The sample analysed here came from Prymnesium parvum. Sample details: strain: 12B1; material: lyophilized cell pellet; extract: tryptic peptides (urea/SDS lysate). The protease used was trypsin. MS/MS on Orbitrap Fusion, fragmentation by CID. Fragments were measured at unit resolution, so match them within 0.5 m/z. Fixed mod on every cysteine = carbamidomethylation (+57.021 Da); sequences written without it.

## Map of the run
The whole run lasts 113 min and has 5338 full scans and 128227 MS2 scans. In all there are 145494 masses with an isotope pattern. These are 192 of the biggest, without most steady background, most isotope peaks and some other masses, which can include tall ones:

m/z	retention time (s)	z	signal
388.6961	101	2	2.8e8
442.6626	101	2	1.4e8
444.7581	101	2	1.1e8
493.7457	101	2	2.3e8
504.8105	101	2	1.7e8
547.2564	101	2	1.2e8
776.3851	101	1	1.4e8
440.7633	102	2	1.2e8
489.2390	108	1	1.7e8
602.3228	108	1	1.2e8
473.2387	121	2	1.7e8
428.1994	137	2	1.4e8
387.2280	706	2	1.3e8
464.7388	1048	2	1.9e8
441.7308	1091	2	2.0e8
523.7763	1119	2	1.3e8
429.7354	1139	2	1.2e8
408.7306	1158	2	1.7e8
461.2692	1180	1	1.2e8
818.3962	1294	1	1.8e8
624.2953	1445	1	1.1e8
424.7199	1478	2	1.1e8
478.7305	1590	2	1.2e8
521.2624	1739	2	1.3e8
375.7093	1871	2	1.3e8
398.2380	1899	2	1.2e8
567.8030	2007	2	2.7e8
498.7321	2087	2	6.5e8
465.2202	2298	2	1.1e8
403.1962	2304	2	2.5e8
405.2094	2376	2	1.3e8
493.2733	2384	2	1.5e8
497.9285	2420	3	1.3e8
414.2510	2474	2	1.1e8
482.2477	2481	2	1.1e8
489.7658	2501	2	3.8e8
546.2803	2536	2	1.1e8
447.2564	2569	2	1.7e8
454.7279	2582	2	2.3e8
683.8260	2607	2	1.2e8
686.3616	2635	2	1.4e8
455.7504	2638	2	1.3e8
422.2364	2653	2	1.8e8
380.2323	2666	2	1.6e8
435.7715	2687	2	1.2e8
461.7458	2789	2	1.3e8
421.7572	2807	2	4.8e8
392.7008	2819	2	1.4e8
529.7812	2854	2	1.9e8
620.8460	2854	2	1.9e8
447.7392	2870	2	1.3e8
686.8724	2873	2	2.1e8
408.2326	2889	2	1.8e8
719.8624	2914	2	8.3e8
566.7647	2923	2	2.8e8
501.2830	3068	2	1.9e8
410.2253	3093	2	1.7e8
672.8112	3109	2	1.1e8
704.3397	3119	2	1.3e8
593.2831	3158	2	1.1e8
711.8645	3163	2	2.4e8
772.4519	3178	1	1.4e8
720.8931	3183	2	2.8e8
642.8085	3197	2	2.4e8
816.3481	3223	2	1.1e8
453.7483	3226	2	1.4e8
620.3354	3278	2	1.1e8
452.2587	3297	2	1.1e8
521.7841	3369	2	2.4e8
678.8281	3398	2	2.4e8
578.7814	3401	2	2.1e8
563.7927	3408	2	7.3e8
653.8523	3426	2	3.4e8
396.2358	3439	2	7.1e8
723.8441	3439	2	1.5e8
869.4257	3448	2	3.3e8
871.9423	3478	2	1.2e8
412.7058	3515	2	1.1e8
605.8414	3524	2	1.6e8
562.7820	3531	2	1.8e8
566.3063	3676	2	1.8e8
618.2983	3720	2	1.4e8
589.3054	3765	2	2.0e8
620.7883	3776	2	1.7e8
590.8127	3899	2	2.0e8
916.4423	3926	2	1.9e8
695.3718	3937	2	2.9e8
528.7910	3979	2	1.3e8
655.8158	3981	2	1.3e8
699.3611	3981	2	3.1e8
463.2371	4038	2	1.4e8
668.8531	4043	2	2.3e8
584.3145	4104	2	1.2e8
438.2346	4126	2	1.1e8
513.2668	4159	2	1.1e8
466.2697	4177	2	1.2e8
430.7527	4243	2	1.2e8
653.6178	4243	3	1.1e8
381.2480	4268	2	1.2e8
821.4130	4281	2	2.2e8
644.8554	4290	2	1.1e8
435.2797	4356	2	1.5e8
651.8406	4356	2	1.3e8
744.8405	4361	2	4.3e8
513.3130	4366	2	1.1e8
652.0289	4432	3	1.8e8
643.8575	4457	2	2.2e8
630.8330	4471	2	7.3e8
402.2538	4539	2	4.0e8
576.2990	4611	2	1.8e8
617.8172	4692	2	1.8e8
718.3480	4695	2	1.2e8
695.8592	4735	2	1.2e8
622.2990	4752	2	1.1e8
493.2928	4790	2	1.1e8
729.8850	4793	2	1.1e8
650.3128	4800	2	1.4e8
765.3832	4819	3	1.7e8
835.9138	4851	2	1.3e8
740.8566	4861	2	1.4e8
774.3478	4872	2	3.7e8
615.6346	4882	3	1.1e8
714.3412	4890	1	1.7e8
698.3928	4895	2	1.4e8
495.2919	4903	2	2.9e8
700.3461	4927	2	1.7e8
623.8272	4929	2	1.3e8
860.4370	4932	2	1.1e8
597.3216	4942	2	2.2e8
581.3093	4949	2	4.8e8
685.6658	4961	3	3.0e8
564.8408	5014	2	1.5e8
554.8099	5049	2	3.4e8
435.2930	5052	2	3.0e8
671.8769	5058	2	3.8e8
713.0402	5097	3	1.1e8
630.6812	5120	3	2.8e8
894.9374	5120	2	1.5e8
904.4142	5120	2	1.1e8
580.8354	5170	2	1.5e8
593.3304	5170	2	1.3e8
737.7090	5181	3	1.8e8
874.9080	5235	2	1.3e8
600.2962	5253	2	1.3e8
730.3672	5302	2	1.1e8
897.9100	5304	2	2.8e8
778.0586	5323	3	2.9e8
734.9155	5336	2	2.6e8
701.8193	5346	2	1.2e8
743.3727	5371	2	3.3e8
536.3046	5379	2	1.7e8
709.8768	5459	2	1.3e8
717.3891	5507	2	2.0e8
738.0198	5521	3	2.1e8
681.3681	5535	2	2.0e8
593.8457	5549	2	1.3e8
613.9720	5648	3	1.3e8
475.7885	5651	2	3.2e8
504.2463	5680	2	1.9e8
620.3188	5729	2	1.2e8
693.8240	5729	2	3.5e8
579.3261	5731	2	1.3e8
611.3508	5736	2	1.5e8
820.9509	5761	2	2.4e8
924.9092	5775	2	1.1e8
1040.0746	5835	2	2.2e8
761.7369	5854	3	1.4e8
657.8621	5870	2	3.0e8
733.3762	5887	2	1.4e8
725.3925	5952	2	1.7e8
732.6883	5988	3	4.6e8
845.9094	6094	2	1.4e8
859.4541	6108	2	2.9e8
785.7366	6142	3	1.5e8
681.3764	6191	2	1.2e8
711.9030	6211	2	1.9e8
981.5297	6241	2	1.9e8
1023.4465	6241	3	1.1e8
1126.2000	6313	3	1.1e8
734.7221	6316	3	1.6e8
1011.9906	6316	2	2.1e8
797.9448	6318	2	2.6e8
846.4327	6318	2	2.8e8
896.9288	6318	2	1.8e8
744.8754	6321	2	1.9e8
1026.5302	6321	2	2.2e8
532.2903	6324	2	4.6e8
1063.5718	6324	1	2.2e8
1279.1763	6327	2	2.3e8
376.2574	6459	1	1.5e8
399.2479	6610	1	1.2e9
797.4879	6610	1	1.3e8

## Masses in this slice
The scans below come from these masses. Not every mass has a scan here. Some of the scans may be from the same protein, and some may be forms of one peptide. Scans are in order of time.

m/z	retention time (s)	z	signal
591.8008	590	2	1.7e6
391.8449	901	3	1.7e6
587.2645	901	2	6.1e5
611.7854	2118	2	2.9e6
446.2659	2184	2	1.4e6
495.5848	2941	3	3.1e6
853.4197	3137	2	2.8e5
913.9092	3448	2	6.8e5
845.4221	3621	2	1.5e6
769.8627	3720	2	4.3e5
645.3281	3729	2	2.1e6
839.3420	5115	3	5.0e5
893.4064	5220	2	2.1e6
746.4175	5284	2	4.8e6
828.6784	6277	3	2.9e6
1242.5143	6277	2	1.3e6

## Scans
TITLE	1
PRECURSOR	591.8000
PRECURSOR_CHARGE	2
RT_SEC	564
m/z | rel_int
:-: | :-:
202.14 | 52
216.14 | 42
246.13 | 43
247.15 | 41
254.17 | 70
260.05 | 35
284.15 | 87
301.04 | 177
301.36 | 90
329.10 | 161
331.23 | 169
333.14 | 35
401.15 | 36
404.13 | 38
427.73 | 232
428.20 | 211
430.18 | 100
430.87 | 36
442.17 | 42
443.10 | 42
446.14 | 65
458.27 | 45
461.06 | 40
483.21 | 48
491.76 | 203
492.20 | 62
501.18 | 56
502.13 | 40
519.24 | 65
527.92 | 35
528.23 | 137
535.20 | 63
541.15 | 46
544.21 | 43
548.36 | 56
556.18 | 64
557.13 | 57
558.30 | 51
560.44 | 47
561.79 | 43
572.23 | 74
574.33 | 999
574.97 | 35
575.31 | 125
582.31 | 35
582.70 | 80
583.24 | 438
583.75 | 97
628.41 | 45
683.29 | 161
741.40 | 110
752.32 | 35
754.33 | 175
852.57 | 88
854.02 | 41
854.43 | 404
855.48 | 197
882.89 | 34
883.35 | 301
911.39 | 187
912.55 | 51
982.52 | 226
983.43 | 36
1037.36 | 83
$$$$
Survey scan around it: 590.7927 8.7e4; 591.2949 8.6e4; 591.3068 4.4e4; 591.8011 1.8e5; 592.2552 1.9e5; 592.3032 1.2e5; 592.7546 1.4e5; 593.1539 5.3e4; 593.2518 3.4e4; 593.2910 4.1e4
Candidate: unknown

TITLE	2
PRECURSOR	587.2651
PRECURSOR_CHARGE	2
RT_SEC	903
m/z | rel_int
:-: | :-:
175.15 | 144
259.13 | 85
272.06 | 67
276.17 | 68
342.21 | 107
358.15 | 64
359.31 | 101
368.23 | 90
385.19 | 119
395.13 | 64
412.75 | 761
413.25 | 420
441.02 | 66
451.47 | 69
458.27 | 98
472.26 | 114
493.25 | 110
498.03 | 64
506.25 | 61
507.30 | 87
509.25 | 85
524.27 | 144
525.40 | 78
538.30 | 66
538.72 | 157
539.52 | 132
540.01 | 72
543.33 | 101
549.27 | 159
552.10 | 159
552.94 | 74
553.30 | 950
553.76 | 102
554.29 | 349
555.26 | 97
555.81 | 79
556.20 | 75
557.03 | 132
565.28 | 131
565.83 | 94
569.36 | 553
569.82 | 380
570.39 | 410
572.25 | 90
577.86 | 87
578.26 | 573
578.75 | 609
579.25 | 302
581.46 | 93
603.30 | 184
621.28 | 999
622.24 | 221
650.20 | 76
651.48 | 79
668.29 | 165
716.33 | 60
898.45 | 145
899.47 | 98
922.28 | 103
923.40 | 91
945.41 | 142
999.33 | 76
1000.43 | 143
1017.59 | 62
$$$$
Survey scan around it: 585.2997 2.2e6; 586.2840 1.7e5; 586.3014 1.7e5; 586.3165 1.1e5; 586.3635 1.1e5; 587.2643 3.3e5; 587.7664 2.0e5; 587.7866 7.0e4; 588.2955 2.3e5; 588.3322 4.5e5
Candidate: YADRDGGYTR, high, 90%
Peak identities: y1 175.15, y2-NH3 259.13, y2 276.17, b7++ 368.23, y7++ 412.75, b4 506.25, y5 553.30, precursor-H2O++ 578.75, b5-H2O 603.30, b5 621.28, b5 isotope 622.24, y6 668.29, b8 898.45, b8 isotope 899.47, b9 999.33

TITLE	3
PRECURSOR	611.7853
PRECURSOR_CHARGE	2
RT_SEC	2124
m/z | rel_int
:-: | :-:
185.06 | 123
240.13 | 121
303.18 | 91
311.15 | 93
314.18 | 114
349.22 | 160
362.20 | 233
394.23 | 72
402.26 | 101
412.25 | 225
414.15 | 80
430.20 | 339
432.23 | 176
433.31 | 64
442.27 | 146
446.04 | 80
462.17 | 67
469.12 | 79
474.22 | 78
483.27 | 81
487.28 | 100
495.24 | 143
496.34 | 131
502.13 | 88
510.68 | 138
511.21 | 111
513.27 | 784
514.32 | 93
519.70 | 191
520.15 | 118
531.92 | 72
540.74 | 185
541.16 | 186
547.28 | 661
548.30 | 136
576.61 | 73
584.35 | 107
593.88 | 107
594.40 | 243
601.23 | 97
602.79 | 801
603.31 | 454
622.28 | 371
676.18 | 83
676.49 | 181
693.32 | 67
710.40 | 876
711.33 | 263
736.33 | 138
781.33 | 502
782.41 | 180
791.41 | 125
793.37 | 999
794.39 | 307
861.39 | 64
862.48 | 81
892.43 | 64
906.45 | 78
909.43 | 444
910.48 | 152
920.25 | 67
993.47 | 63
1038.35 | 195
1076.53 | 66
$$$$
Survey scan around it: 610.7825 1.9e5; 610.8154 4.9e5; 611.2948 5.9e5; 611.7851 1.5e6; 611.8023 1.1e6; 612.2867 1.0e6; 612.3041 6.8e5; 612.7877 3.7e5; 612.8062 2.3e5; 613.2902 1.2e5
Candidate: ALEQAYDEQR, very high, 99%
Peak identities: b2 185.06, y2 303.18, b3 314.18, y3 432.23, y3 isotope 433.31, b4 442.27, b5-H2O 495.24, b5 513.27, b5 isotope 514.32, y8++ 519.70, y4 547.28, y4 isotope 548.30, precursor-H2O++ 602.79, b6 676.49, y5-NH3 693.32, y5 710.40, y5 isotope 711.33, y6 781.33, y6 isotope 782.41, b7 791.41, y7 909.43, y7 isotope 910.48, y8 1038.35

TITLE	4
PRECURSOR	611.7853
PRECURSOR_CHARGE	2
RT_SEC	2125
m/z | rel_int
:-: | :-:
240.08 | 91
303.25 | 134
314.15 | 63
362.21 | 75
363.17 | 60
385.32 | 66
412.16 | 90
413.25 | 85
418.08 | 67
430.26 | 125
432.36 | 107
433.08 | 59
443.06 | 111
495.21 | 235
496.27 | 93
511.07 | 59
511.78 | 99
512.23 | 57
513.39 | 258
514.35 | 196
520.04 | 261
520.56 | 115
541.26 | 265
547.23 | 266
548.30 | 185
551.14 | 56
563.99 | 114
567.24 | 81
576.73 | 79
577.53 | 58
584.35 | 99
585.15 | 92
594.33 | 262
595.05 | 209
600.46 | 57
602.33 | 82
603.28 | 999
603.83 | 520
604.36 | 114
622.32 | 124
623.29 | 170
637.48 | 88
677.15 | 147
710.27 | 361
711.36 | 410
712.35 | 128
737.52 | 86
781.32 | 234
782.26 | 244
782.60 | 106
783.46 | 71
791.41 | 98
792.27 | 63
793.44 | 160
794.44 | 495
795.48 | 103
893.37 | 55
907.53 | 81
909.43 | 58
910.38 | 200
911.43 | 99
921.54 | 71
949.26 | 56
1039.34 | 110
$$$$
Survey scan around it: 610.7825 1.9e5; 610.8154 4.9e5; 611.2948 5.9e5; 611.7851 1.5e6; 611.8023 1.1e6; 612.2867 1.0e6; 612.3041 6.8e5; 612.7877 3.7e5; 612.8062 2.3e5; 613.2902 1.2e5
The same precursor as scan 3 and at about the same time. Shared peaks include that scan's b3, b5, b7, y2, y4, y5, y6 and y7.
Candidate: ALEQAYDEQR, very high, 99%
Peak identities: y2 303.25, b3 314.15, b5-H2O 495.21, b5 513.39, y4 547.23, y5 710.27, y6 781.32, b7 791.41, b7 isotope 792.27, y7 909.43

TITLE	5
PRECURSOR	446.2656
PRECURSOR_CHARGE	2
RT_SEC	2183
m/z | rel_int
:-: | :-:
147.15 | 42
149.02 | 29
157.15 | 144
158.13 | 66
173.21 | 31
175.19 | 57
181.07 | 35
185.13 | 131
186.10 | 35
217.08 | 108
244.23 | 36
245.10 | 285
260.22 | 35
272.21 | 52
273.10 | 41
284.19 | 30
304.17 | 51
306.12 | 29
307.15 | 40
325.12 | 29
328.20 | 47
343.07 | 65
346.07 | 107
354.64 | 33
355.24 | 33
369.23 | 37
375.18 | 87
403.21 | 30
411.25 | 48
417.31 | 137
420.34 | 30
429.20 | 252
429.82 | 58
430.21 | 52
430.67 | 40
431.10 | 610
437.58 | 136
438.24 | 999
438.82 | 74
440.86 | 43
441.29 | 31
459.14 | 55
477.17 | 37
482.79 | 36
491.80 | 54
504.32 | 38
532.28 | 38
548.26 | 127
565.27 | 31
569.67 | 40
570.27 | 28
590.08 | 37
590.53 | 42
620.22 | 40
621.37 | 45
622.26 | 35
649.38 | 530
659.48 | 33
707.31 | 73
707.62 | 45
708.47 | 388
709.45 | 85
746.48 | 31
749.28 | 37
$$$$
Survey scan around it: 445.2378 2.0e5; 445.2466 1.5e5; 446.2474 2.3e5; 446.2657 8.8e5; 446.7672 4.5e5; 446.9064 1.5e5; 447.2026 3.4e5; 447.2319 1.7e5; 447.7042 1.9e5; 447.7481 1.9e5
Candidate: no confident match

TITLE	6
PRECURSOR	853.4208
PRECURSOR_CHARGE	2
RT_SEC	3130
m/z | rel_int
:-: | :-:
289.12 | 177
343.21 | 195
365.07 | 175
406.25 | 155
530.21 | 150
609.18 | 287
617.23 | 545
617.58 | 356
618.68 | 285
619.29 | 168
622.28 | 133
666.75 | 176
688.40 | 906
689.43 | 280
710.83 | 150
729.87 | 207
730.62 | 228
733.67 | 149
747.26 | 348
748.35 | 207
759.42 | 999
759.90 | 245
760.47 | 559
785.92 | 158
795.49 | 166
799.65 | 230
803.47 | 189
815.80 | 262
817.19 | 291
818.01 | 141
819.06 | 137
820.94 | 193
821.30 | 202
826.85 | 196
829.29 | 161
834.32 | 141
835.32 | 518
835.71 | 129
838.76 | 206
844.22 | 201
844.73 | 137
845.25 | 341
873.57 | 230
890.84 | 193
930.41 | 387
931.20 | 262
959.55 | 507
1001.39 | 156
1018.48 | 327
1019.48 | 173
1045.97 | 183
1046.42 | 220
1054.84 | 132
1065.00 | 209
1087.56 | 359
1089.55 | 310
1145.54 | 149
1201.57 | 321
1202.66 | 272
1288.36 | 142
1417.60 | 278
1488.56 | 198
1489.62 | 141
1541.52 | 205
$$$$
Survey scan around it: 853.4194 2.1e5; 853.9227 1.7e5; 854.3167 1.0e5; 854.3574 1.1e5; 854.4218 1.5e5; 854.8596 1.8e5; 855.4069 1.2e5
Candidate: VM(+15.99)EENQSLAASQLAAK, very high, 99%
Peak identities: y3 289.12, y5 530.21, y6 617.23, b5 619.29, y7 688.40, y7 isotope 689.43, y14++ 730.62, b6 747.26, b6 isotope 748.35, y8 759.42, b7 834.32, precursor-NH3++ 845.25, b8-NH3 930.41, y10 959.55, b9-NH3 1001.39, b9 1018.48, b9 isotope 1019.48, y11 1087.56, b10 1089.55, y12 1201.57, y12 isotope 1202.66, b13 1417.60, b14 1488.56, b14 isotope 1489.62

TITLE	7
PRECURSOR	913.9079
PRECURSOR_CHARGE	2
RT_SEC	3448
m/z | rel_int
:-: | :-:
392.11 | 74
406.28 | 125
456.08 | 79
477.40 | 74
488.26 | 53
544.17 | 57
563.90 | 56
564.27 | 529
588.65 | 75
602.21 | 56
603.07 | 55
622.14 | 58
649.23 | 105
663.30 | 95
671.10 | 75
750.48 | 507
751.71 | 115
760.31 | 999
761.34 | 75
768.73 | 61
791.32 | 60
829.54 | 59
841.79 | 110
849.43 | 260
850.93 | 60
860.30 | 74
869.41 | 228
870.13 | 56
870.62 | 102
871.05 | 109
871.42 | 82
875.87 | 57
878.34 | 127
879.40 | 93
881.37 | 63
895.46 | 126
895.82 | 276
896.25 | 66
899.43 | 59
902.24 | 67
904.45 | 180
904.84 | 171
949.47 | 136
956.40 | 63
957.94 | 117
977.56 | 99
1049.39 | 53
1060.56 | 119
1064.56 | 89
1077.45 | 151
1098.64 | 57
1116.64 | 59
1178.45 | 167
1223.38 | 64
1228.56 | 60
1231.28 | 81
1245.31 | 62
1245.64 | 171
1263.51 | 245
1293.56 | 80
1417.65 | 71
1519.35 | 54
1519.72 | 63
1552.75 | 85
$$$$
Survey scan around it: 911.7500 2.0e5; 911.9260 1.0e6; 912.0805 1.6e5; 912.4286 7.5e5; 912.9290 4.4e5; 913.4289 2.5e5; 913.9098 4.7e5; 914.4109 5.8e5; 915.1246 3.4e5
Candidate: SGYPEDNSQVSVSAMQK, very high, 99%
Peak identities: y3 406.28, y4 477.40, y5 564.27, b6 649.23, y6 663.30, y7 750.48, y14++ 760.31, y15++ 841.79, y8 849.43, precursor-H2O++ 904.84, y9 977.56, a10 1049.39, y10 1064.56, b10 1077.45, y11 1178.45, b12 1263.51, y12 1293.56, y14 1519.72, b15 1552.75

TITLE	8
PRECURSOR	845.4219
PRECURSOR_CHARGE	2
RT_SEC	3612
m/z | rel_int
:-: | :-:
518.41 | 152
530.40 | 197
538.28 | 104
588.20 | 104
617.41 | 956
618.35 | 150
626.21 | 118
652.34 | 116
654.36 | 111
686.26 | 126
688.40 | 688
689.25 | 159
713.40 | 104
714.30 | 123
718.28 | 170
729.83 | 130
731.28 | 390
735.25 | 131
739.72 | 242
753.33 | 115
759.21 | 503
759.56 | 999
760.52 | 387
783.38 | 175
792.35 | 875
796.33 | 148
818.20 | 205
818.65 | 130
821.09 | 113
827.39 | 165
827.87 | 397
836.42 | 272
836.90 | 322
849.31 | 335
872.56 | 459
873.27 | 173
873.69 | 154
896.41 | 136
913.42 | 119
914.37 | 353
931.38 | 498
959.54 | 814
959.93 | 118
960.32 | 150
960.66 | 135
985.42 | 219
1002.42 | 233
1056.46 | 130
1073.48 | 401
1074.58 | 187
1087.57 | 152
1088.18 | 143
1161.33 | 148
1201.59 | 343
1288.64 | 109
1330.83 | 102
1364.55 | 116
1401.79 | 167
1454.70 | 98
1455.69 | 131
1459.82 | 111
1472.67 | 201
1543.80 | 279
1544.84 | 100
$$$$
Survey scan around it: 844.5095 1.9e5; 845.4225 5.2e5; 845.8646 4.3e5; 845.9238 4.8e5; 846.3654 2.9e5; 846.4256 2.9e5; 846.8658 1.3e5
Against scan 6, this peptide measures about 16.00 Da lighter. The peaks in common include scan 6's y5, y6, y7, y8, y10, y11 and y12. Shifted by that mass: scan 6's b6 to 731.28, b7 to 818.20, b9 to 1002.42, b10 to 1073.48, b13 to 1401.79.
Candidate: VMEENQSLAASQLAAK, very high, 99%
Peak identities: y5 530.40, y6 617.41, y6 isotope 618.35, y7 688.40, y7 isotope 689.25, b6-NH3 714.30, b6 731.28, y8 759.56, y8 isotope 760.52, b7 818.20, precursor-H2O++ 836.90, y9 872.56, b8-H2O 913.42, b8-NH3 914.37, b8 931.38, y10 959.54, b9-NH3 985.42, b9 1002.42, b10-NH3 1056.46, b10 1073.48, b10 isotope 1074.58, y11 1087.57, y12 1201.59, b12 1288.64, b13 1401.79, b14-H2O 1454.70, b14-NH3 1455.69, y14 1459.82, b14 1472.67, b15 1543.80, b15 isotope 1544.84

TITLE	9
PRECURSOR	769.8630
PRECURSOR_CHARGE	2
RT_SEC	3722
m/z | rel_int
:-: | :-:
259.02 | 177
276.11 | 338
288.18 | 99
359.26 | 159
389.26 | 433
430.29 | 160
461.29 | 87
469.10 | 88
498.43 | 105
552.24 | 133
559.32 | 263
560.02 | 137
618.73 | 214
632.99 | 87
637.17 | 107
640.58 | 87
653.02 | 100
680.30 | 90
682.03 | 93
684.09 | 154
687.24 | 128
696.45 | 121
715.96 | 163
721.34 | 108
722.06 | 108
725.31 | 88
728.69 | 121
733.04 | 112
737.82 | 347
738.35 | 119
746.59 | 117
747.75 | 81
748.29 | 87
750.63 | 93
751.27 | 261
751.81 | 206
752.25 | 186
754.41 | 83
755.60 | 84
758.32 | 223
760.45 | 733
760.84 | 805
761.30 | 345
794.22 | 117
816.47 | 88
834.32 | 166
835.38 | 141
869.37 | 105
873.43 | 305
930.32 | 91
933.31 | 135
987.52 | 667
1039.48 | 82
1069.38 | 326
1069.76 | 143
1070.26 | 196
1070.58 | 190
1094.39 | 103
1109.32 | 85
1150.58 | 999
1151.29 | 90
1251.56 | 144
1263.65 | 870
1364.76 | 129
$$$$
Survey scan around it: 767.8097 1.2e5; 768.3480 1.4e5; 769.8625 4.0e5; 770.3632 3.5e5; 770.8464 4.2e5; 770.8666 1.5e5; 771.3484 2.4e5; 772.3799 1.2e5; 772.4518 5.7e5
Candidate: M(+15.99)QLYNDAQEAALR, very high, 99%
Peak identities: b2-NH3 259.02, b2 276.11, y2 288.18, y3 359.26, b3 389.26, y4 430.29, b4 552.24, y5 559.32, y12++ 696.45, y7 758.32, precursor-H2O++ 760.84, b7-H2O 834.32, y8 873.43, y9 987.52, y10 1150.58, b11 1251.56, y11 1263.65, b12 1364.76

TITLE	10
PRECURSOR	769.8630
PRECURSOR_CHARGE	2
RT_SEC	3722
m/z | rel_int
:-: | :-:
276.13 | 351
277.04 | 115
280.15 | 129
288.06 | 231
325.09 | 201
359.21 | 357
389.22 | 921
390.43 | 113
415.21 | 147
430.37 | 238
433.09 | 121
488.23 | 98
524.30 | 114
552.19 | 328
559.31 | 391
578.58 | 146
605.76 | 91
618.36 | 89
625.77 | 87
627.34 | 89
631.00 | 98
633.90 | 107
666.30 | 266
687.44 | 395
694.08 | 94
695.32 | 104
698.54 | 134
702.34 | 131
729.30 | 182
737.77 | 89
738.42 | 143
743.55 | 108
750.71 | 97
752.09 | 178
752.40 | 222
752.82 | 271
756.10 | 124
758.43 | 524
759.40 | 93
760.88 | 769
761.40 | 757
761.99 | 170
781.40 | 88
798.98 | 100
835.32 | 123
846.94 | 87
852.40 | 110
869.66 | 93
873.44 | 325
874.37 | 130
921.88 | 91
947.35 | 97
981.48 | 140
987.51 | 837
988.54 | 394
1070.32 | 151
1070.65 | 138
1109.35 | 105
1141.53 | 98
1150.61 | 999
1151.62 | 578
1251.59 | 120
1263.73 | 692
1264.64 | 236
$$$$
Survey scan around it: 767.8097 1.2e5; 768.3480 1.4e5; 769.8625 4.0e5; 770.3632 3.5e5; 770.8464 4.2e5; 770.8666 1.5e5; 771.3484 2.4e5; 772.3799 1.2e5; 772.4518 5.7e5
The same precursor as scan 9 and at about the same time. The peaks in common include scan 9's y3, y4, y5, y7, y8, y9, y10 and y11.
Candidate: M(+15.99)QLYNDAQEAALR, very high, 99%
Peak identities: b2 276.13, y3 359.21, b3 389.22, y4 430.37, a4 524.30, b4 552.19, y5 559.31, b5 666.30, y6 687.44, y7 758.43, y7 isotope 759.40, precursor-H2O++ 760.88, b6 781.40, b7-NH3 835.32, b7 852.40, y8 873.44, y8 isotope 874.37, y9 987.51, y9 isotope 988.54, b9 1109.35, y10 1150.61, y10 isotope 1151.62, b11 1251.59, y11 1263.73, y11 isotope 1264.64

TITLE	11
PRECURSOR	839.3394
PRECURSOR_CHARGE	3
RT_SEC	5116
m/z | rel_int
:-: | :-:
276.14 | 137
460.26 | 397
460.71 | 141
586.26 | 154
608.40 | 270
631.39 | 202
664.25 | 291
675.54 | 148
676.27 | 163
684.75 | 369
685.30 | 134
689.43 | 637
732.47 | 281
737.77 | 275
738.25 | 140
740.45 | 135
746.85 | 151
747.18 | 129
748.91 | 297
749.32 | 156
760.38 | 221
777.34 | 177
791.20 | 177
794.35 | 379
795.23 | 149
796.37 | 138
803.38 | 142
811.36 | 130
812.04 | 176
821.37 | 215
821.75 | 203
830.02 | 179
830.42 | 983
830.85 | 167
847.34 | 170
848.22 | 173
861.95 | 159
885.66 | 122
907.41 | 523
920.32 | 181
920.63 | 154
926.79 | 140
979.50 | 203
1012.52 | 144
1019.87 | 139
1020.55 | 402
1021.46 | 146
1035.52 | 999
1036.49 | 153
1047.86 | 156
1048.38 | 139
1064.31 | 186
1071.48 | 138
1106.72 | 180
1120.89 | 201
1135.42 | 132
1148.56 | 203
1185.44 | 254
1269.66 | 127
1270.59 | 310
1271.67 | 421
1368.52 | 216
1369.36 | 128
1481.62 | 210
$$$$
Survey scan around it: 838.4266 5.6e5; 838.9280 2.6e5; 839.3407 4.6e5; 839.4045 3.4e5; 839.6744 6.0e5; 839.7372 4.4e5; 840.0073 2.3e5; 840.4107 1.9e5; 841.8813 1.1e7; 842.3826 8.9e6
Candidate: NADM(+15.99)SEDM(+15.99)QQDAIDCATQALEK, high, 90%
Peak identities: y2 276.14, y4 460.26, y8++ 460.71, b6 664.25, b12++ 684.75, y6 689.43, y7 760.38, y16++ 926.79, b18-H2O++ 1019.87, y9 1035.52, y9 isotope 1036.49, b19++ 1064.31, b20++ 1120.89, y10 1148.56, b21++ 1185.44, b12 1368.52, b12 isotope 1369.36, b13 1481.62

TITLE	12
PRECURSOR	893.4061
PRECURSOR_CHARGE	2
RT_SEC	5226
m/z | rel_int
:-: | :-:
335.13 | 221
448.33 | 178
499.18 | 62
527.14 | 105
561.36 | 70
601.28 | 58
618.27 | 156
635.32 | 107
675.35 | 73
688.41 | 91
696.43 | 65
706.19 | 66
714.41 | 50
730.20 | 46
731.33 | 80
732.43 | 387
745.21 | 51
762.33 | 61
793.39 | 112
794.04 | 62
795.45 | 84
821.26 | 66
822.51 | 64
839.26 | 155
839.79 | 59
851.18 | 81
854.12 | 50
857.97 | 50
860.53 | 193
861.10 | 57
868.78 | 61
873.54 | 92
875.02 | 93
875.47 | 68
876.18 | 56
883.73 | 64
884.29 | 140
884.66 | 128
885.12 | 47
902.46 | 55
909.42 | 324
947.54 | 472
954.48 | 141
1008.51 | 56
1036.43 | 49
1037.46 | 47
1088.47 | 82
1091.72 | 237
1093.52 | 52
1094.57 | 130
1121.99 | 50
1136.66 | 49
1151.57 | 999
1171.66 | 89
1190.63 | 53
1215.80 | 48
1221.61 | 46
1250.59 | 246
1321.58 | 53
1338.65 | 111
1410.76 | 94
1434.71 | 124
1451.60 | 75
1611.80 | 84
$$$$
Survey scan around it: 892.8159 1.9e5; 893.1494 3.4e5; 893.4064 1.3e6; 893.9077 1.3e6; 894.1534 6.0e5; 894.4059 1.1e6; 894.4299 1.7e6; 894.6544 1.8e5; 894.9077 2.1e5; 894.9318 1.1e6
Candidate: GGFNCVGFSQGNLICR, very high, 99%
Peak identities: y2 335.13, y3 448.33, y4 561.36, b6-NH3 618.27, b6 635.32, y6-H2O 714.41, y6 732.43, b8-NH3 822.51, b8 839.26, y7 860.53, precursor-H2O++ 884.29, b9-NH3 909.42, y8 947.54, b10-H2O 1036.43, b11-H2O 1093.52, y9 1094.57, y10 1151.57, y11 1250.59, b13-NH3 1321.58, b13 1338.65, y12 1410.76, b14-NH3 1434.71, b14 1451.60, b15 1611.80

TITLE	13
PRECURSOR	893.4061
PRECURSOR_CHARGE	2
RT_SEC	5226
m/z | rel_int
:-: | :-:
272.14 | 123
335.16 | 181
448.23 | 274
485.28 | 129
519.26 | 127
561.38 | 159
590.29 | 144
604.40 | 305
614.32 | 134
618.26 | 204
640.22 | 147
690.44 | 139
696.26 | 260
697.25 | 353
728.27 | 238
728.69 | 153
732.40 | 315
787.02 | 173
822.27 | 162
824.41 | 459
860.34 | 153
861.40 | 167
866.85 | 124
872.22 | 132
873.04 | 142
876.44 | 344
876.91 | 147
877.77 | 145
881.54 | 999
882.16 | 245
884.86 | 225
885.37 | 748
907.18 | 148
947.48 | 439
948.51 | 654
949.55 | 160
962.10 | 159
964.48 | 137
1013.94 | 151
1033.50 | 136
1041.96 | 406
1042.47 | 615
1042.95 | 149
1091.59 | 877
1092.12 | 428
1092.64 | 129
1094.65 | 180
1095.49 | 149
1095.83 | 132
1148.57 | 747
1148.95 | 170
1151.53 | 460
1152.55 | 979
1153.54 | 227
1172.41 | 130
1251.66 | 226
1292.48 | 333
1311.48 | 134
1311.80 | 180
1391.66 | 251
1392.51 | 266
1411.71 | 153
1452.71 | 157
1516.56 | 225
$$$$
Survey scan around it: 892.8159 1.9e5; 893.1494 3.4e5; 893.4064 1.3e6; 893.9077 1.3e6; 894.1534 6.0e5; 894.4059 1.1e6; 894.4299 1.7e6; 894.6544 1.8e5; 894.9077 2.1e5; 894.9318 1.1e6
Same precursor as scan 12 and at about the same time. The peaks in common include that scan's y2, y3, y4, y6, y7, y8, y9 and y10.
Candidate: GGFNCVGFSQGNLICR, very high, 99%
Peak identities: y2 335.16, y3 448.23, b5-NH3 519.26, y4 561.38, b6-NH3 618.26, y6 732.40, b8-NH3 822.27, y7 860.34, precursor-NH3++ 885.37, y8 947.48, y9 1094.65, y9 isotope 1095.49, y10 1151.53

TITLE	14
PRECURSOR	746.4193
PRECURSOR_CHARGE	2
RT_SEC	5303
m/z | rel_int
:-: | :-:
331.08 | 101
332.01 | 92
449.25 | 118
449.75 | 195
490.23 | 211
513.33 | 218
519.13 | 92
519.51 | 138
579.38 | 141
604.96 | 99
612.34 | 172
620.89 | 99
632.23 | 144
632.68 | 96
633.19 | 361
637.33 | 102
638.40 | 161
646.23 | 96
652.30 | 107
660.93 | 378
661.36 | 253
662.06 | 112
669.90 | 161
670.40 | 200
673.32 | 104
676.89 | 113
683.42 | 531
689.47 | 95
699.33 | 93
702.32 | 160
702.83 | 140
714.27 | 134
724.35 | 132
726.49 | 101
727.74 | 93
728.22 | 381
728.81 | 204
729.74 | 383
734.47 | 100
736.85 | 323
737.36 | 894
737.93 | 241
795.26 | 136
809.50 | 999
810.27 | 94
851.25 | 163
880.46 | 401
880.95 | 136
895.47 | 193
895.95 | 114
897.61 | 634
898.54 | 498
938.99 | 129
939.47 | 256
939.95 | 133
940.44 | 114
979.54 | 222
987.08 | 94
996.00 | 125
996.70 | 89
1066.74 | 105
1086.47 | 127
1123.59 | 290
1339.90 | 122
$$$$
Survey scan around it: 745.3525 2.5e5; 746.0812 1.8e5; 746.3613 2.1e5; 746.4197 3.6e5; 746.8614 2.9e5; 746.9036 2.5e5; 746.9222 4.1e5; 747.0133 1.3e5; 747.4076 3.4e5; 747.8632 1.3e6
Candidate: LAALGWAPAQPLQR, high, 85%
Peak identities: y4 513.33, b6 612.34, b7 683.42, precursor-H2O++ 737.36, y7 809.50, y8 880.46, b10 979.54, y10 1123.59

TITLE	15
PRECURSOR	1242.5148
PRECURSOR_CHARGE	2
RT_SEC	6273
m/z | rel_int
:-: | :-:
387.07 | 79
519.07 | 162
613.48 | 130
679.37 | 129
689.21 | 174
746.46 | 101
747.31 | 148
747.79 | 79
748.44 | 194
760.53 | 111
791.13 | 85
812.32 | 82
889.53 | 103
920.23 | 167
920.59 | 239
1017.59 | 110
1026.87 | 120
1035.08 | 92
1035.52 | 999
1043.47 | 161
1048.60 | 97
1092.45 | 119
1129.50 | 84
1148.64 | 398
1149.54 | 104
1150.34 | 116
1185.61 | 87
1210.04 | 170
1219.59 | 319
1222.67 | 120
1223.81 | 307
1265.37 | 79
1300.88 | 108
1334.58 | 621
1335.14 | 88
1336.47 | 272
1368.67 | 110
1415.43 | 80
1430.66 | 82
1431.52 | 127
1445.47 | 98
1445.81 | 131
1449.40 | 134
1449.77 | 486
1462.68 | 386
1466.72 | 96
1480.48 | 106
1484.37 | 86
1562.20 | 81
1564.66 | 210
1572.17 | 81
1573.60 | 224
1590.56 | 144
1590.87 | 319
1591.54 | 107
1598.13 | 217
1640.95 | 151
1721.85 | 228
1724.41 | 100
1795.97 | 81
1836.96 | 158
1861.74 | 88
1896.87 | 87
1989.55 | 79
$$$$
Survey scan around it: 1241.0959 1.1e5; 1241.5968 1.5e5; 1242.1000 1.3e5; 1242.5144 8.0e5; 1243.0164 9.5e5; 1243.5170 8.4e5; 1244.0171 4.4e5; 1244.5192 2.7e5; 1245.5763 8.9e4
Against scan 11, the neutral mass is about 31.98 Da lighter. The peaks in common include scan 11's y6, y7, y9 and y10. Moved by the same mass: scan 11's b12 to 1336.47, b13 to 1449.77.
Candidate: NADMSEDMQQDAIDCATQALEK, very high, 99%
Peak identities: b5 519.07, y6 689.21, y7 760.53, y8 920.59, y18++ 1026.87, y9 1035.52, y19++ 1092.45, y10 1148.64, y10 isotope 1149.54, b10 1150.34, y21++ 1185.61, y11 1219.59, b11 1265.37, y12 1334.58, b12 1336.47, b13-H2O 1431.52, b13 1449.77, y13 1462.68, b14 1564.66, y14 1590.87, y15 1721.85, b15 1724.41, y16 1836.96, b17 1896.87

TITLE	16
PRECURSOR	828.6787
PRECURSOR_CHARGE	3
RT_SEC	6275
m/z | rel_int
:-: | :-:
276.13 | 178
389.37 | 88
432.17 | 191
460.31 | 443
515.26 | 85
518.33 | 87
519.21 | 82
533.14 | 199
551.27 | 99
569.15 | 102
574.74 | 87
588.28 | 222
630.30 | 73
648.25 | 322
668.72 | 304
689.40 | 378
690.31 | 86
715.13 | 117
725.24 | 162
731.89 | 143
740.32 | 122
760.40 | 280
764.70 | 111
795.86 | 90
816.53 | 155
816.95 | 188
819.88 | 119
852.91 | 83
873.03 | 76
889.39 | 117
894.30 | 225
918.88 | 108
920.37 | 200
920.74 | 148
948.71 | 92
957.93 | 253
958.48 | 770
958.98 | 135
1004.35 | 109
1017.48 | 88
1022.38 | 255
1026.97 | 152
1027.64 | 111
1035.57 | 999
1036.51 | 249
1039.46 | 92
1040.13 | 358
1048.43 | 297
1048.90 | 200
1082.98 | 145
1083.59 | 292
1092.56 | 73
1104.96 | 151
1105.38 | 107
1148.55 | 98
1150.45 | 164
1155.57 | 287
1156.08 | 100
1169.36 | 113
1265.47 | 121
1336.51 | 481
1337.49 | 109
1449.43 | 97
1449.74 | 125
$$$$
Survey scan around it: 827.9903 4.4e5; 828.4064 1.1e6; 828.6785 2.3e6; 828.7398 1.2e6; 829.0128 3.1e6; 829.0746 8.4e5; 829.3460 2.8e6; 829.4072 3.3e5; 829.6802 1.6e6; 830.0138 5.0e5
Same neutral mass as scan 15, at another charge and at about the same time. The peaks in common include scan 15's b13, y6, y7, y8, y9, y10, y18++ and y19++.
Candidate: NADMSEDMQQDAIDCATQALEK, very high, 99%
Peak identities: y2 276.13, y3 389.37, b4 432.17, y4 460.31, y9++ 518.33, y5 588.28, b6-H2O 630.30, b6 648.25, b12++ 668.72, y6 689.40, y6 isotope 690.31, b13++ 725.24, y13++ 731.89, y7 760.40, y14++ 795.86, b16-H2O++ 889.39, b8 894.30, y16++ 918.88, y8 920.37, b9-H2O 1004.35, y9-H2O 1017.48, b9 1022.38, y18++ 1026.97, y9 1035.57, y9 isotope 1036.51, b19-H2O++ 1039.46, b19++ 1048.43, y19-H2O++ 1083.59, y19++ 1092.56, b20++ 1104.96, y10 1148.55, b10 1150.45, b21++ 1169.36, b11 1265.47, b12 1336.51, b12 isotope 1337.49, b13 1449.43

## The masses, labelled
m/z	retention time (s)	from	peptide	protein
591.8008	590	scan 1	unknown	-
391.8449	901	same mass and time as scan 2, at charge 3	YADRDGGYTR	Large ribosomal subunit protein bL17c (A0AB34IF81)
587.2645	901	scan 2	YADRDGGYTR	Large ribosomal subunit protein bL17c (A0AB34IF81)
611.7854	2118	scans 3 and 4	ALEQAYDEQR	RIB43A-like with coiled-coils protein 2 (A0AB34JCN4)
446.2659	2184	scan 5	unknown	-
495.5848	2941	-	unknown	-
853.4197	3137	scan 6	VM(+15.99)EENQSLAASQLAAK	RIB43A-like with coiled-coils protein 2 (A0AB34JCN4)
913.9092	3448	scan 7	SGYPEDNSQVSVSAMQK	RIB43A-like with coiled-coils protein 2 (A0AB34JCN4)
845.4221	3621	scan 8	VMEENQSLAASQLAAK	RIB43A-like with coiled-coils protein 2 (A0AB34JCN4)
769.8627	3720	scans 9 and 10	M(+15.99)QLYNDAQEAALR	RIB43A-like with coiled-coils protein 2 (A0AB34JCN4)
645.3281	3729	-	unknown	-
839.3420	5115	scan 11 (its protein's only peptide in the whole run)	NADM(+15.99)SEDM(+15.99)QQDAIDCATQALEK	Dynein light chain (A0AB34J5B2) (rests on one peptide)
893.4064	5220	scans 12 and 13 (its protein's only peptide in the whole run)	GGFNCVGFSQGNLICR	Palmitoyl-protein thioesterase 1 (A0AB34K2U7) (rests on one peptide)
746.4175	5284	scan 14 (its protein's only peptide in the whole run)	LAALGWAPAQPLQR	Uncharacterized protein (A0AB34JFM3) (rests on one peptide)
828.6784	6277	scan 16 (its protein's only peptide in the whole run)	NADMSEDMQQDAIDCATQALEK	Dynein light chain (A0AB34J5B2) (rests on one peptide)
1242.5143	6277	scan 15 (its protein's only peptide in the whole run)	NADMSEDMQQDAIDCATQALEK	Dynein light chain (A0AB34J5B2) (rests on one peptide)

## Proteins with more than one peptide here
- Scans 3, 4, 6, 7, 8, 9 and 10: 4 peptides of RIB43A-like with coiled-coils protein 2 (AB1Y20_023258, A0AB34JCN4). These scans cover residues 74-83, 135-151, 330-342 and 349-364 of its 389 residues.